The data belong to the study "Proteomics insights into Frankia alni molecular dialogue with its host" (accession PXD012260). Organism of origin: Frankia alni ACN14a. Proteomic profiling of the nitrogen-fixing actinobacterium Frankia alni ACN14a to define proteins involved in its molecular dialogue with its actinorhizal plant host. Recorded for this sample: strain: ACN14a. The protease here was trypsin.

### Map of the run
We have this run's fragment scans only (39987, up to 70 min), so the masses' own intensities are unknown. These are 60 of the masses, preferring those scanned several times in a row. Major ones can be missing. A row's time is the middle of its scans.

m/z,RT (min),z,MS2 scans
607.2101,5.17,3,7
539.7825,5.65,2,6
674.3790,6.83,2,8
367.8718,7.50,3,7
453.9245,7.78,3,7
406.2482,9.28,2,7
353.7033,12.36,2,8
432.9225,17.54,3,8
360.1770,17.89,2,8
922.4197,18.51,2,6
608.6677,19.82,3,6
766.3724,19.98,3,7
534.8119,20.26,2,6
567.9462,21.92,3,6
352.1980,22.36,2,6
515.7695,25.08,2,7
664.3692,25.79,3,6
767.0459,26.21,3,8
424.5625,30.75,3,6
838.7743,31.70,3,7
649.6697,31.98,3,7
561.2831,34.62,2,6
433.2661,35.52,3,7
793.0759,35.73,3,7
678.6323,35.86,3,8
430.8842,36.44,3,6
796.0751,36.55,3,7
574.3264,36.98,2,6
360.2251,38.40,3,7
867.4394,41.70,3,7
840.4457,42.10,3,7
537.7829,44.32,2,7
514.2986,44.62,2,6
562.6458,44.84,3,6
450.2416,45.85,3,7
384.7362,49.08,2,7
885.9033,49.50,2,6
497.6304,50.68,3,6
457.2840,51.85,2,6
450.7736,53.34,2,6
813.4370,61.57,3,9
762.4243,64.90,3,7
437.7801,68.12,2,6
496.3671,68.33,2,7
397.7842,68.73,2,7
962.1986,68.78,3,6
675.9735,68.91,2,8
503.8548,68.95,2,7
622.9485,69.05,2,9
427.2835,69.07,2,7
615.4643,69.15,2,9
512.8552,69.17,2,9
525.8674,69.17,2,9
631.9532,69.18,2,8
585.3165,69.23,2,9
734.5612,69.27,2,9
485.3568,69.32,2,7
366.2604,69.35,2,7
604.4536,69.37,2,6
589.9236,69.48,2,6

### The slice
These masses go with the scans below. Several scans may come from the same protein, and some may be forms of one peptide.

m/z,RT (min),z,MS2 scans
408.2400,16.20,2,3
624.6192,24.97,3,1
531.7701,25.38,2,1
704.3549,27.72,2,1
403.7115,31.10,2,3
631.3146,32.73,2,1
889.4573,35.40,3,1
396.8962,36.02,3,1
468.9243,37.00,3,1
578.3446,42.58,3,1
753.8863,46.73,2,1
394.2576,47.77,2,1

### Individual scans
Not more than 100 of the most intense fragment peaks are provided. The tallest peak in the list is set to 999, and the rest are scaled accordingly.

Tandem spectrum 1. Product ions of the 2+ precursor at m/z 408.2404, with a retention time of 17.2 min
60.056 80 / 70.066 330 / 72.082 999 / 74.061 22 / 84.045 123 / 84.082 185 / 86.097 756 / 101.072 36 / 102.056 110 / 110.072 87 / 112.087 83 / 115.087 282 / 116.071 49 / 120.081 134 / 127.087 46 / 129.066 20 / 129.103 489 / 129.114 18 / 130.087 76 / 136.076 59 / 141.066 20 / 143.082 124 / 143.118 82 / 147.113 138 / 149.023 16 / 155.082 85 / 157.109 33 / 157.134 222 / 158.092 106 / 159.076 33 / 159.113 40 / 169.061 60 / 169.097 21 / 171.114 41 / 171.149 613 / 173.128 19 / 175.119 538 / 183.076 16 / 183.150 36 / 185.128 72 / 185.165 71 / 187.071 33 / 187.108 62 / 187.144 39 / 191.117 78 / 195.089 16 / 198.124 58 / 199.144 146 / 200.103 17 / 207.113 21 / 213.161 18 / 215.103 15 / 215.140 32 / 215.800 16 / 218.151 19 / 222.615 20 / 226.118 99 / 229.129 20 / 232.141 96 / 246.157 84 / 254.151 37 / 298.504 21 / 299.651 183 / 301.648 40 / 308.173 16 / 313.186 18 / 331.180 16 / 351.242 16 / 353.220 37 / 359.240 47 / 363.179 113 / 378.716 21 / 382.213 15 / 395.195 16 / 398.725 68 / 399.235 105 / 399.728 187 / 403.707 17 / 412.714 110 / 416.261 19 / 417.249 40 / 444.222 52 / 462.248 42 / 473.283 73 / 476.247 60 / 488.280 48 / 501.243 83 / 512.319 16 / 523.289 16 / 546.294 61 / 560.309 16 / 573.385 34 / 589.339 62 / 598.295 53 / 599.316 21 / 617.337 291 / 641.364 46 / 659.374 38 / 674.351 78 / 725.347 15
Proposed sequence: VVGSGAGLR
Confidence in the match: 0.98
Interpreted peaks: y1 +R 175.119, y4 +AGL 416.261, y5 +G 473.283, y7 +GS 617.337, b2 +VV 199.144, b8 641.364, y1-H2O 157.109, y1-NH3 158.092, a2 171.149, precursor-H2O++ 399.235, precursor-NH3++ 399.728, int. GA-CO 101.072, int. GA 129.066, int. GL-CO 143.118, int. GL 171.114, imm. V 72.082, imm. L/I 86.097, imm. R-NH3 112.087, imm. R 129.114

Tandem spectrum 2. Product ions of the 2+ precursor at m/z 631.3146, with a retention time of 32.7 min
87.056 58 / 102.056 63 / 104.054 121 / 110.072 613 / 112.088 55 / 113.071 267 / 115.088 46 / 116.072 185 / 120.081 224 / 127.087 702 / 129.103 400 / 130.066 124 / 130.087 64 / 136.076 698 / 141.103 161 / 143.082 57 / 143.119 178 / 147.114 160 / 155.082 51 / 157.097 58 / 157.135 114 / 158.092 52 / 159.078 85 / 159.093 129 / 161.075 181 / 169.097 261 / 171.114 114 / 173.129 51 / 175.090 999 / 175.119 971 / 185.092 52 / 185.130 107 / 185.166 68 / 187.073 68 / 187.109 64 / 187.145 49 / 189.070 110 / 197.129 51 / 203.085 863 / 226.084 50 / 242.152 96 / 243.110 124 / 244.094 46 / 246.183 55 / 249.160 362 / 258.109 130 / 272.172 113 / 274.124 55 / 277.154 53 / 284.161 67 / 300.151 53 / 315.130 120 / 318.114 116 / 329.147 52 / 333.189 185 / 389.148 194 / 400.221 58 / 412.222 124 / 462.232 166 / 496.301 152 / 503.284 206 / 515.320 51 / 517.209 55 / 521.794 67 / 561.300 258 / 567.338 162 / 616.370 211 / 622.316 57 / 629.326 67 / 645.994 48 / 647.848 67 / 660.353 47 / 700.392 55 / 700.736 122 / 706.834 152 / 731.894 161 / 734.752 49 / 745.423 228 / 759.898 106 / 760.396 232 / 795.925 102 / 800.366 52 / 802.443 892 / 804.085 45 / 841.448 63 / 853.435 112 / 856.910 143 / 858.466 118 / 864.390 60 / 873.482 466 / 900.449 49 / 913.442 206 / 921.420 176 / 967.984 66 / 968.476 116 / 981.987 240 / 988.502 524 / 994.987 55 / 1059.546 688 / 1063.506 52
Proposed sequence: AMADAGIAVESAR
Confidence in the match: 0.99
Interpreted peaks: y1 +R 175.119, y3 +SA 333.189, y4 +E 462.232, y5 +V 561.300, y7 +IA 745.423, y8 +G 802.443, y9 +A 873.482, y10 +D 988.502, y11 +A 1059.546, b2 +AM 203.085, b3 +A 274.124, b4 +D 389.148, b6 +AG 517.209, y1-NH3 158.092, a2 175.090, precursor-H2O++ 622.316, int. AGI 242.152, int. DAG 244.094, int. ADA 258.109, int. ADAG 315.130, int. MAD 318.114, imm. E 102.056, imm. M 104.054, imm. R-NH3 112.088

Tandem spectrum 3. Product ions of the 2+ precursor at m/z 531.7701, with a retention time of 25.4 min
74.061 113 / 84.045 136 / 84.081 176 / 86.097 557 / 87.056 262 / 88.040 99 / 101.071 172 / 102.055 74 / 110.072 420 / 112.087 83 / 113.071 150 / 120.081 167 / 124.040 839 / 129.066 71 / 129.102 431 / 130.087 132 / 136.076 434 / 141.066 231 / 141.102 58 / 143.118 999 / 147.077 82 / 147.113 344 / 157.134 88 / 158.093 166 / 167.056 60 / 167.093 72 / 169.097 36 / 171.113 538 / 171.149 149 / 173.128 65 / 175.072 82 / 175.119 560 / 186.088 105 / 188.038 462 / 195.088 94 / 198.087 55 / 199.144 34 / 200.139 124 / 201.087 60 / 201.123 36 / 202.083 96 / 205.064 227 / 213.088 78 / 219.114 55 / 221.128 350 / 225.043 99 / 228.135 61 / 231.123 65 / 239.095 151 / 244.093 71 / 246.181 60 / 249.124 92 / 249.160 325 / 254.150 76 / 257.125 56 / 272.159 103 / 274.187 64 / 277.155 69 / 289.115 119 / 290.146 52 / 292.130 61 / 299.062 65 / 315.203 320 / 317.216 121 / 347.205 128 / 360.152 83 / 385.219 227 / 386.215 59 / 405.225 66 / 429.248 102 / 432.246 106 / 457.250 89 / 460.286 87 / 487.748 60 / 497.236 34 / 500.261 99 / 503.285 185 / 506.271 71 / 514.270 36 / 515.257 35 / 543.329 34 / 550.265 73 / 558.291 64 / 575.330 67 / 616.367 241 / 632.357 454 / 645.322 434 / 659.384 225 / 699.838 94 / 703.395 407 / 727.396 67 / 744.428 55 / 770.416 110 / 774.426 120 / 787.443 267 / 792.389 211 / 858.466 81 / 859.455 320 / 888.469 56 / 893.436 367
Proposed sequence: SSNAAGGIMVR
Confidence in the match: 0.95
Interpreted peaks: y1 +R 175.119, y2 +V 274.187, y3 +M 405.225, y5 +GI 575.330, y6 +G 632.357, y7 +A 703.395, y8 +A 774.426, y9 +N 888.469, b2 +SS 175.072, b3 +N 289.115, b4 +A 360.152, y1-NH3 158.093, a2 147.077, imm. L/I 86.097, imm. N 87.056, imm. R-NH3 112.087
Apparently also in the isolation window: GM[+15.9949]NQLADAVK/2 at m/z 531.77, with y1 147.113, b2 205.064, y2 246.181, y3 317.216, y4 432.246, y5 503.285, y6 616.367, y7 744.428, y8 858.466

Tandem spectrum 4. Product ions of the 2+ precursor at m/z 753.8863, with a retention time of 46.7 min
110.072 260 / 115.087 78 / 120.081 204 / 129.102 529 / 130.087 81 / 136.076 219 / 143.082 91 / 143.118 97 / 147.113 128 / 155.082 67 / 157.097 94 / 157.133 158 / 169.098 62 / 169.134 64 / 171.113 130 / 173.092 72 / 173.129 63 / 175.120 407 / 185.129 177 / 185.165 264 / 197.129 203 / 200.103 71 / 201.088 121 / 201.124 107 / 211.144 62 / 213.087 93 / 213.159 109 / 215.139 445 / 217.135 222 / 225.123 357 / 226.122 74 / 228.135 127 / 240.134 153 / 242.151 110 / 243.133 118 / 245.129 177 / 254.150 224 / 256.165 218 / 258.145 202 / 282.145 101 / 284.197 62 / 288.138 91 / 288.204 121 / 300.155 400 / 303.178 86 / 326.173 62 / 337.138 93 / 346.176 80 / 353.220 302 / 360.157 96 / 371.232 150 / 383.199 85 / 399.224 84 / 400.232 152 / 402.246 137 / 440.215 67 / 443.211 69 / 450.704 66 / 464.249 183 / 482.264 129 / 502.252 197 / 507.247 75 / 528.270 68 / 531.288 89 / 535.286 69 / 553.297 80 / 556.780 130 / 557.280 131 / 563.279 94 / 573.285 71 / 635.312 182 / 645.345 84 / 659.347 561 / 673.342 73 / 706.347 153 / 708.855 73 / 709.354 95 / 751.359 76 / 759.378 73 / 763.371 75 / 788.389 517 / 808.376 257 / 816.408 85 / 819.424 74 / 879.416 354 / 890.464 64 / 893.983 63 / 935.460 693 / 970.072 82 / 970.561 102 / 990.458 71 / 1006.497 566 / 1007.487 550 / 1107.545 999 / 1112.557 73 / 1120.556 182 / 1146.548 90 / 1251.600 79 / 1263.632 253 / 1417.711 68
Proposed sequence: VGVMLQAGGMYPGAR
Confidence in the match: 0.90
Interpreted peaks: y1 +R 175.120, y3 +GA 303.178, y4 +P 400.232, y7 +GMY 751.359, y8 +G 808.376, y9 +A 879.416, y9++ 440.215, y10 +Q 1007.487, y11 +L 1120.556, y12 +M 1251.600, b2 +VG 157.097, b3 +V 256.165, b11 1107.545, y4-NH3 383.199, y10-NH3 990.458, a2 129.102, int. GVM 288.138, imm. Y 136.076
Apparently also in the isolation window: ELGVTAFEGAEVQR/2 at m/z 753.38, with b2 243.133, b3 300.155, b4 399.224, y3 402.246, y4 531.288, y6 659.347, y7 788.389, y8 935.460, y9 1006.497, y12 1263.632

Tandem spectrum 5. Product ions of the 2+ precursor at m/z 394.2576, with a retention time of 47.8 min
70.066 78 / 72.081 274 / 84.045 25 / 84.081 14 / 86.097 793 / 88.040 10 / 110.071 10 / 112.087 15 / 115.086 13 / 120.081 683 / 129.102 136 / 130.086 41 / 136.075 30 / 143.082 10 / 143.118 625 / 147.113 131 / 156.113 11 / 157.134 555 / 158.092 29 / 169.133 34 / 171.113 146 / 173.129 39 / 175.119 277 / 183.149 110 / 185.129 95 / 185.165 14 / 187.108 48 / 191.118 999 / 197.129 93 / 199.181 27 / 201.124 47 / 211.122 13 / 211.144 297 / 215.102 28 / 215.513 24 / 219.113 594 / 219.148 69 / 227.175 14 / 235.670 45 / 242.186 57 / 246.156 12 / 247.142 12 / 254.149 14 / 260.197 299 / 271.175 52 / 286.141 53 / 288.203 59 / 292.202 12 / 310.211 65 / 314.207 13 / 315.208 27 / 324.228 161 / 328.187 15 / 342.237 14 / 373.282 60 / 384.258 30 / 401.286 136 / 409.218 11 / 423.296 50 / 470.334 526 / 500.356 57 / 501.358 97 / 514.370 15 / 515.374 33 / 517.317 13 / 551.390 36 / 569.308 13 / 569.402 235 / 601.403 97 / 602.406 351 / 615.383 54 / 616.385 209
Proposed sequence: AFVPLLK
Confidence in the match: 0.99
Interpreted peaks: y1 +K 147.113, y2 +L 260.197, y3 +L 373.282, y4 +P 470.334, y4++ 235.670, y5 +V 569.402, b2 +AF 219.113, y1-H2O 129.102, y1-NH3 130.086, y2-H2O 242.186, a2 191.118, int. VP-CO 169.133, int. PL-CO 183.149, int. VP 197.129, int. LL-CO 199.181, int. PL 211.144, int. FV-CO 219.148, int. LL 227.175, int. FV 247.142, int. VPL 310.211, int. PLL 324.228, int. VPLL 423.296, imm. P 70.066, imm. V 72.081, imm. K-NH3 84.081, imm. L/I 86.097, imm. F 120.081
Apparently also in the isolation window: GLDVLLR/2 at m/z 393.25, with b2 171.113, y1 175.119, b3 286.141, y2 288.203, y3 401.286, y4 500.356, y5 615.383

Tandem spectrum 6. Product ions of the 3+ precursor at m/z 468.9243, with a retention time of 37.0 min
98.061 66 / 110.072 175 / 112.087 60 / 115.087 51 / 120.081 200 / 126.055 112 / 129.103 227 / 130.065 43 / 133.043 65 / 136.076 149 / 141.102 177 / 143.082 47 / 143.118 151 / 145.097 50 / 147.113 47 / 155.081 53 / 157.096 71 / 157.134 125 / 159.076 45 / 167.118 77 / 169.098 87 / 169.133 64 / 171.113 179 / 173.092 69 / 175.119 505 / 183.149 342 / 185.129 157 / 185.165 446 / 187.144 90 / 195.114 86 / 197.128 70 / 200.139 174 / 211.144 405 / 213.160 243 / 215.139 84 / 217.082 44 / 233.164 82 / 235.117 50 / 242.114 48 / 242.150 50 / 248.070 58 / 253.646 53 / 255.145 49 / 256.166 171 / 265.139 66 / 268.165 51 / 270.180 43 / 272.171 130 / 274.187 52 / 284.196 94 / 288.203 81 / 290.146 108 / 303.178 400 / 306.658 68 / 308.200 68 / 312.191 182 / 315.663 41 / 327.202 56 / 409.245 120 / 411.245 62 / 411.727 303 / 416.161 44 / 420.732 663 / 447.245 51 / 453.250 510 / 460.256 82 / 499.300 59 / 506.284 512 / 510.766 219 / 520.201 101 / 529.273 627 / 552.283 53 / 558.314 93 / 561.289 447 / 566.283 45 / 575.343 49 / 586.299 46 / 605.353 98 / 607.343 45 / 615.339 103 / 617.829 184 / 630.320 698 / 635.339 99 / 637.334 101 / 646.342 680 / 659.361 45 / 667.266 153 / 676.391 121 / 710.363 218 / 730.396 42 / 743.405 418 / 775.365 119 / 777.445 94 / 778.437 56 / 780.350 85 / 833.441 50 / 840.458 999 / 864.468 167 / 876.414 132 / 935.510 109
Proposed sequence: LGLTDSAATPFRR
Confidence in the match: 0.99
Interpreted peaks: y1 +R 175.119, y4 +PFR 575.343, y5 +T 676.391, y8++ +SAA 453.250, y9++ +D 510.766, y10++ +T 561.289, y11++ +L 617.829, y12++ +G 646.342, b2 +LG 171.113, b3 +L 284.196, y4-NH3 558.314, y5-NH3 659.361, y6-NH3 730.396, y10-H2O++ 552.283, y12-H2O++ 637.334, a2 143.118, imm. R-NH3 112.087, imm. F 120.081
Apparently also in the isolation window: VLAALASTAVPHPR/3 at m/z 468.28, with b2 213.160, y2 272.171, y4 506.284, y5 605.353, y8 864.468, y9 935.510

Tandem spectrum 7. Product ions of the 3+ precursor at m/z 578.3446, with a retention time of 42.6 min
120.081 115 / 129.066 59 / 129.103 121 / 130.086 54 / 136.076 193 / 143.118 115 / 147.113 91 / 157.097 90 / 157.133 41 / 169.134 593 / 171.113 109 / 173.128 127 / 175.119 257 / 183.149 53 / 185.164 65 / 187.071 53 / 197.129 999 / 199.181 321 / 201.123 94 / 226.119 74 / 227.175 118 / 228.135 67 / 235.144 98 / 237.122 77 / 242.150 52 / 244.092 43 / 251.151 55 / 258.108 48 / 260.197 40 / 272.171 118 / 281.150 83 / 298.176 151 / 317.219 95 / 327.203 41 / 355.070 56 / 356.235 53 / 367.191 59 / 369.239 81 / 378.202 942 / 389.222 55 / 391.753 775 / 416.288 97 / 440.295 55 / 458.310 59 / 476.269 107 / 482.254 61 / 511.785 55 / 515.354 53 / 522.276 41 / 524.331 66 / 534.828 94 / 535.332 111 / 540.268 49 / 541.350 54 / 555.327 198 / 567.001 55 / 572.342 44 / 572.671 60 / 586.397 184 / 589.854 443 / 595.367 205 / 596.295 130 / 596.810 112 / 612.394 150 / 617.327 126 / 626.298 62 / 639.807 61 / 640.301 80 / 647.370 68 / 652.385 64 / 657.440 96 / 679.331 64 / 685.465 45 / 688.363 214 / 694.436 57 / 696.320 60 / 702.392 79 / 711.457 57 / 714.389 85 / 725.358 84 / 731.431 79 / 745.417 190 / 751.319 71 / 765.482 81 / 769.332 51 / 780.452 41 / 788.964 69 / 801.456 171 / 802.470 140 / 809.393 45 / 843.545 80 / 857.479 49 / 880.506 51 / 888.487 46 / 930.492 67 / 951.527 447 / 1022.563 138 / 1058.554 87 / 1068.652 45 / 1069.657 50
Proposed sequence: ILGRDPIADAVALRPR
Confidence in the match: 0.99
Interpreted peaks: y1 +R 175.119, y2 +P 272.171, y5 +ALR 612.394, y6 +V 711.457, y6++ 356.235, y7++ +A 391.753, y11++ 589.854, y12++ +D 647.370, b2 +IL 227.175, b4 +GR 440.295, b5 +D 555.327, b9 951.527, b9++ 476.269, b10 +A 1022.563, b10++ 511.785, b14++ 731.431, y4-NH3 524.331, y5-NH3 595.367, y6-NH3 694.436, y8-NH3 880.506, y14-NH3++ 745.417, a2 199.181, precursor-H2O+++ 572.342, precursor-NH3+++ 572.671, int. AVA 242.150, int. ADA 258.108

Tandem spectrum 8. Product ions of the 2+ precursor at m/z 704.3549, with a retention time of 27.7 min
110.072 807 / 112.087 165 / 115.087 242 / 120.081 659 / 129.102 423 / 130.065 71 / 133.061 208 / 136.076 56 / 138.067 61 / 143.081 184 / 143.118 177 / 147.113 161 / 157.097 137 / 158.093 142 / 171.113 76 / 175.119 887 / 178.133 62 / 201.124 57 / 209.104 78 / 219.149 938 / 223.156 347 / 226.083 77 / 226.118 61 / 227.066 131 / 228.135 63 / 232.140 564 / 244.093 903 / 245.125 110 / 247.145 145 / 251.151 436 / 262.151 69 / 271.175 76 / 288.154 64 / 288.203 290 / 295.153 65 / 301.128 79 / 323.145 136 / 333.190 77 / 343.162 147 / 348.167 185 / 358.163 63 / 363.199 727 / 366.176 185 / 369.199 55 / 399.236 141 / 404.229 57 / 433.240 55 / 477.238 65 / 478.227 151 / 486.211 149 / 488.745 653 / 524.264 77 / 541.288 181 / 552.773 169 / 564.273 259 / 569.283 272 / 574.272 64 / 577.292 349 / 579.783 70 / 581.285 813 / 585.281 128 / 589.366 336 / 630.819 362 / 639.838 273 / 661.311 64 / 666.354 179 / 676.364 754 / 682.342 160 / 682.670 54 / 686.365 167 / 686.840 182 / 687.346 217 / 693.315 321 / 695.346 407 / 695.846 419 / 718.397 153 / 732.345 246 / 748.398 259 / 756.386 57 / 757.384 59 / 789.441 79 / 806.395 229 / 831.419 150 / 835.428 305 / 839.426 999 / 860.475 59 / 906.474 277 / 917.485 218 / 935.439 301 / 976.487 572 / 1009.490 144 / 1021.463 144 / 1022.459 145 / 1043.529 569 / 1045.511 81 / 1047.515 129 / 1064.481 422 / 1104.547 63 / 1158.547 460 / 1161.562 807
Proposed sequence: FVGGAHYVVDTSR
Confidence in the match: 0.99
Interpreted peaks: y1 +R 175.119, y2 +S 262.151, y3 +T 363.199, y4 +D 478.227, y5 +V 577.292, y6 +V 676.364, y7 +Y 839.426, y8 +H 976.487, y8++ 488.745, y9 +A 1047.515, y9++ 524.264, y10 +G 1104.547, y10++ 552.773, y11 +G 1161.562, y11++ 581.285, y12++ +V 630.819, b2 +FV 247.145, b6 569.283, b7 +Y 732.345, b8 +V 831.419, b10 +VD 1045.511, y1-NH3 158.093, y2-NH3 245.125, a2 219.149, a6 541.288, precursor-H2O++ 695.346, precursor-NH3++ 695.846, int. VG-CO 129.102, int. VG 157.097, int. AH 209.104, int. HY 301.128, int. GGAH 323.145, imm. H 110.072, imm. R-NH3 112.087, imm. F 120.081, imm. Y 136.076
Apparently also in the isolation window: DQVEEIESSGGTR/2 at m/z 703.82, with b2 244.093, y3 333.190, b3 343.162, y5 477.238, y6 564.273, y7 693.315, y8 806.395, y9 935.439, y10 1064.481

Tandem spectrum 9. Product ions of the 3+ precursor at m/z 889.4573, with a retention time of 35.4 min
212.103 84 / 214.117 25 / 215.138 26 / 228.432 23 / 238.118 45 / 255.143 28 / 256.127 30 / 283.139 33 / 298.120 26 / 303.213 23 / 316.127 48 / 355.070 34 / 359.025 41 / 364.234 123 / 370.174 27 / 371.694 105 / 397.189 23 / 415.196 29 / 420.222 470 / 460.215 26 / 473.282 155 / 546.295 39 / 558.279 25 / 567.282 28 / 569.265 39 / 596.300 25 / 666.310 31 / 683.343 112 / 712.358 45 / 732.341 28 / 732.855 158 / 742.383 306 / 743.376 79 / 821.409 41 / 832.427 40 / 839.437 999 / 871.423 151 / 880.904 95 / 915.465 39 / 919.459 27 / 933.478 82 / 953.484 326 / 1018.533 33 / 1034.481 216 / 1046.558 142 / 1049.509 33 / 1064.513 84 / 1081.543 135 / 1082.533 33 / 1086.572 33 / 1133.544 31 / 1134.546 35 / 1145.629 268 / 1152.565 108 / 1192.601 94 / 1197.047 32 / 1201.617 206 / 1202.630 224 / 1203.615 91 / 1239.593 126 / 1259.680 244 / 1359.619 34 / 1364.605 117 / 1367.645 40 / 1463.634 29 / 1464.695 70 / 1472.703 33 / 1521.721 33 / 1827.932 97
Proposed sequence: LIHPAGNETLVGGPASAQNPPGDQAVR
Confidence in the match: 0.99
Interpreted peaks: y4 473.282, y7 +PGD 742.383, y7++ 371.694, y8 +P 839.437, y8++ 420.222, y9 +N 953.484, y10 +Q 1081.543, y11 +A 1152.565, y12 +S 1239.593, y15 +GPA 1464.695, y15++ 732.855, y16 +G 1521.721, b3 +LIH 364.234, b8 832.427, b9 +T 933.478, b10 +L 1046.558, b11 +V 1145.629, b12 +G 1202.630, b13 +G 1259.680, b19 1827.932, y10-NH3 1064.513, y11-H2O 1134.546, b9-H2O 915.465, int. NP 212.103, int. VGG 214.117, int. TL 215.138, int. PAS-H2O 238.118, int. PAS 256.127, int. GGPA 283.139, int. PASAQN 569.265

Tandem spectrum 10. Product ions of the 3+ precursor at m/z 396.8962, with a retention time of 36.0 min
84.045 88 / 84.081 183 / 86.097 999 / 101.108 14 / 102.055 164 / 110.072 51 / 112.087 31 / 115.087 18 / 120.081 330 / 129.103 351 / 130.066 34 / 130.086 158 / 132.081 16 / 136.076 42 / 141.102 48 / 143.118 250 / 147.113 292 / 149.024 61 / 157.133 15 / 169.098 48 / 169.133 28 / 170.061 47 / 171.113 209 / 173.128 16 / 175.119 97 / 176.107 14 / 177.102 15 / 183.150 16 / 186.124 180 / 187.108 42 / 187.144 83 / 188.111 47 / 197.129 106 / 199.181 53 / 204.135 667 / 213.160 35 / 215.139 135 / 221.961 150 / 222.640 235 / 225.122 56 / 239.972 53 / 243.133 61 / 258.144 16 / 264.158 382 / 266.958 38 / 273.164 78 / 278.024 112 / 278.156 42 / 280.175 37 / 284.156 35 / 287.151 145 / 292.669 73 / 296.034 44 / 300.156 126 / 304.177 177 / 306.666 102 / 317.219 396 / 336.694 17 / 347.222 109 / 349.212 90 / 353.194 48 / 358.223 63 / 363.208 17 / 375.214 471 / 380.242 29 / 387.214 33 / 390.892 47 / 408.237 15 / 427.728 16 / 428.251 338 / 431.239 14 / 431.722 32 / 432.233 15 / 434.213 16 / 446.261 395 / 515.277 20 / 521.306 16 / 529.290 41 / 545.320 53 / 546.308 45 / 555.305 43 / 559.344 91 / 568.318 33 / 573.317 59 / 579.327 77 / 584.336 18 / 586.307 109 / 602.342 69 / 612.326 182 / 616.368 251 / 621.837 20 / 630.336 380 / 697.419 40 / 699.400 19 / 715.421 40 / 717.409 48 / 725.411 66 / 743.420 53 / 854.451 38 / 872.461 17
Proposed sequence: FRAPTGLELGK
Confidence in the match: 0.99
Interpreted peaks: y1 +K 147.113, y2 +G 204.135, y3 +L 317.219, y4 +E 446.261, y5 +L 559.344, y5++ 280.175, y6 +G 616.368, y7 +T 717.409, y10++ +RAP 521.306, b2 +FR 304.177, b3 +A 375.214, b3++ 188.111, b5 +PT 573.317, b6 +G 630.336, b7 +L 743.420, b8 +E 872.461, y1-H2O 129.103, y1-NH3 130.086, y2-H2O 186.124, y2-NH3 187.108, y4-H2O 428.251, y7-H2O 699.400, b2-NH3 287.151, b5-H2O 555.305, b5-H2O++ 278.156, b6-H2O 612.326, b6-H2O++ 306.666, b7-H2O 725.411, b7-H2O++ 363.208, b8-H2O 854.451, b8-H2O++ 427.728, a3 347.222, a5 545.320, a6 602.342, a7 715.421, precursor-H2O+++ 390.892, int. AP-CO 141.102, int. GL-CO 143.118, int. AP 169.098, int. GL 171.113, int. LE-CO 215.139, int. LE-H2O 225.122, int. LE 243.133, int. GLE 300.156, imm. E-H2O 84.045, imm. K-NH3 84.081, imm. L/I 86.097, imm. K 101.108, imm. E 102.055, imm. R-NH3 112.087, imm. F 120.081

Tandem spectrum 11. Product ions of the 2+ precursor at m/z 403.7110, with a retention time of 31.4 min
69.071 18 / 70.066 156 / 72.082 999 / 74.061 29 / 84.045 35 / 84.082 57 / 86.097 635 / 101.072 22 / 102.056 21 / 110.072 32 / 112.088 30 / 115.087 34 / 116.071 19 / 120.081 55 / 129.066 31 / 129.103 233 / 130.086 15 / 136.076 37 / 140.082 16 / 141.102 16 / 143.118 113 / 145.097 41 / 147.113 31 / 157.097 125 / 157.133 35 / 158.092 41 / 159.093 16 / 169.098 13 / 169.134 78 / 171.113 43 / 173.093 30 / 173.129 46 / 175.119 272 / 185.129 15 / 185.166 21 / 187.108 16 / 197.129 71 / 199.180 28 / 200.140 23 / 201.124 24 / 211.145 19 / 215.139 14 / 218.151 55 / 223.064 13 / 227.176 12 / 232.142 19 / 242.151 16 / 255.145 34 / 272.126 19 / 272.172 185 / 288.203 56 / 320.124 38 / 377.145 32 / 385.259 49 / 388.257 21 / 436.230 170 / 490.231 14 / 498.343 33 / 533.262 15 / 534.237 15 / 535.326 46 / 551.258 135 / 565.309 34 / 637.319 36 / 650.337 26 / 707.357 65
Proposed sequence: not identified

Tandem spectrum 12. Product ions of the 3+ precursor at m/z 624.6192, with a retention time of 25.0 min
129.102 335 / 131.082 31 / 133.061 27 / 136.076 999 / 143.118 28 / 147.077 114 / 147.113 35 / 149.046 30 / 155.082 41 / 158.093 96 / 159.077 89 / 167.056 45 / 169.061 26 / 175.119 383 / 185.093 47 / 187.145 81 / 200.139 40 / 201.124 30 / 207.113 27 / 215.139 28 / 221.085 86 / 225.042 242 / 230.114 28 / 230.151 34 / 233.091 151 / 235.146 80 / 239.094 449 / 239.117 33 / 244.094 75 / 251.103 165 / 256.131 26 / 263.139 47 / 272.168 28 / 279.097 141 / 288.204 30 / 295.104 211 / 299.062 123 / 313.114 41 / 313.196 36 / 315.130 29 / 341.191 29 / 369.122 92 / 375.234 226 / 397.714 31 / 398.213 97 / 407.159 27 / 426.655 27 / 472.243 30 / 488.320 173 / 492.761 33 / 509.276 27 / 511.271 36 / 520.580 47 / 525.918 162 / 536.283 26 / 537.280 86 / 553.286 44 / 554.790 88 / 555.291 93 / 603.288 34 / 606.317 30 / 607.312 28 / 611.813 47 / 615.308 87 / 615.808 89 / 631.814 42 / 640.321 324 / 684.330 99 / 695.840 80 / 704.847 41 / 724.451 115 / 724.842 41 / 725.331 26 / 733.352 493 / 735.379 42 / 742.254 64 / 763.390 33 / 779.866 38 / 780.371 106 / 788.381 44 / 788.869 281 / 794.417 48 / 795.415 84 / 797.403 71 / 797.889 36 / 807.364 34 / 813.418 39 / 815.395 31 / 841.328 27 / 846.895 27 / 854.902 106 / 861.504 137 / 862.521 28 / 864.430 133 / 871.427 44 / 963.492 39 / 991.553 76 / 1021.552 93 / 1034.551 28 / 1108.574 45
Proposed sequence: YDQGEGNSC[+57.0215]HVHLSLR
Confidence in the match: 0.99
Interpreted peaks: y1 +R 175.119, y2 +L 288.204, y3 +S 375.234, y4 +L 488.320, y5++ +H 313.196, y6 +V 724.451, y7 +H 861.504, y8 +C[+57.0215] 1021.552, y8++ 511.271, y9 +S 1108.574, y9++ 554.790, y10++ +N 611.813, y11++ +G 640.321, y12++ +E 704.847, y13++ +G 733.352, y15++ +DQ 854.902, b2 +YD 279.097, b3 +Q 407.159, y1-NH3 158.093, y10-NH3++ 603.288, y11-NH3++ 631.814, y12-H2O++ 695.840, y13-NH3++ 724.842, y14-H2O++ 788.381, y14-NH3++ 788.869, a2 251.103, int. LS 201.124, int. DQ 244.094, int. QGE 315.130, imm. Y 136.076, y9++ isotope 555.291

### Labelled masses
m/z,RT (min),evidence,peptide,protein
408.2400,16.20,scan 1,VVGSGAGLR,Glutamine synthetase (Q0RBY1)
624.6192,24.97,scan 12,YDQGEGNSC[+57.0215]HVHLSLR,Glutamine synthetase (Q0RBY1)
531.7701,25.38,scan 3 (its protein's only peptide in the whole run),SSNAAGGIMVR,Mannose-1-phosphate guanyltransferase (Q0RNH4) (rests on one peptide)
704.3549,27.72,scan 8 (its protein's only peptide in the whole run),FVGGAHYVVDTSR,celA2 (rests on one peptide)
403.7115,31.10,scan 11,unknown,-
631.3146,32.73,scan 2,AMADAGIAVESAR,Glutamine synthetase (Q0RBY1)
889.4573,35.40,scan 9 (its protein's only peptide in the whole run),LIHPAGNETLVGGPASAQNPPGDQAVR,Uncharacterized protein (Q0RP84) (rests on one peptide)
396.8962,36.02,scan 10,FRAPTGLELGK,"ABC transporter, ATP-binding subunit (Q0RH24)"
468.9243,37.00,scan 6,LGLTDSAATPFRR,"ABC transporter, ATP-binding subunit (Q0RH24)"
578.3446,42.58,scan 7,ILGRDPIADAVALRPR,"ABC transporter, ATP-binding subunit (Q0RH24)"
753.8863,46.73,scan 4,VGVMLQAGGMYPGAR,"ABC transporter, ATP-binding subunit (Q0RH24)"
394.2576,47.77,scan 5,AFVPLLK,Short-chain dehydrogenase/reductase (Q0RTK3)

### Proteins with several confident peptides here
- Scans 1, 2 and 12: 3 peptides of Glutamine synthetase (FRAAL6426, Q0RBY1). These scans cover residues 202-214, 262-277 and 355-363 of its 469 residues.
- Scans 4, 6, 7 and 10: 4 peptides of ABC transporter, ATP-binding subunit (FRAAL4568, Q0RH24). These scans cover residues 124-154, 179-191 and 289-299 of its 367 residues.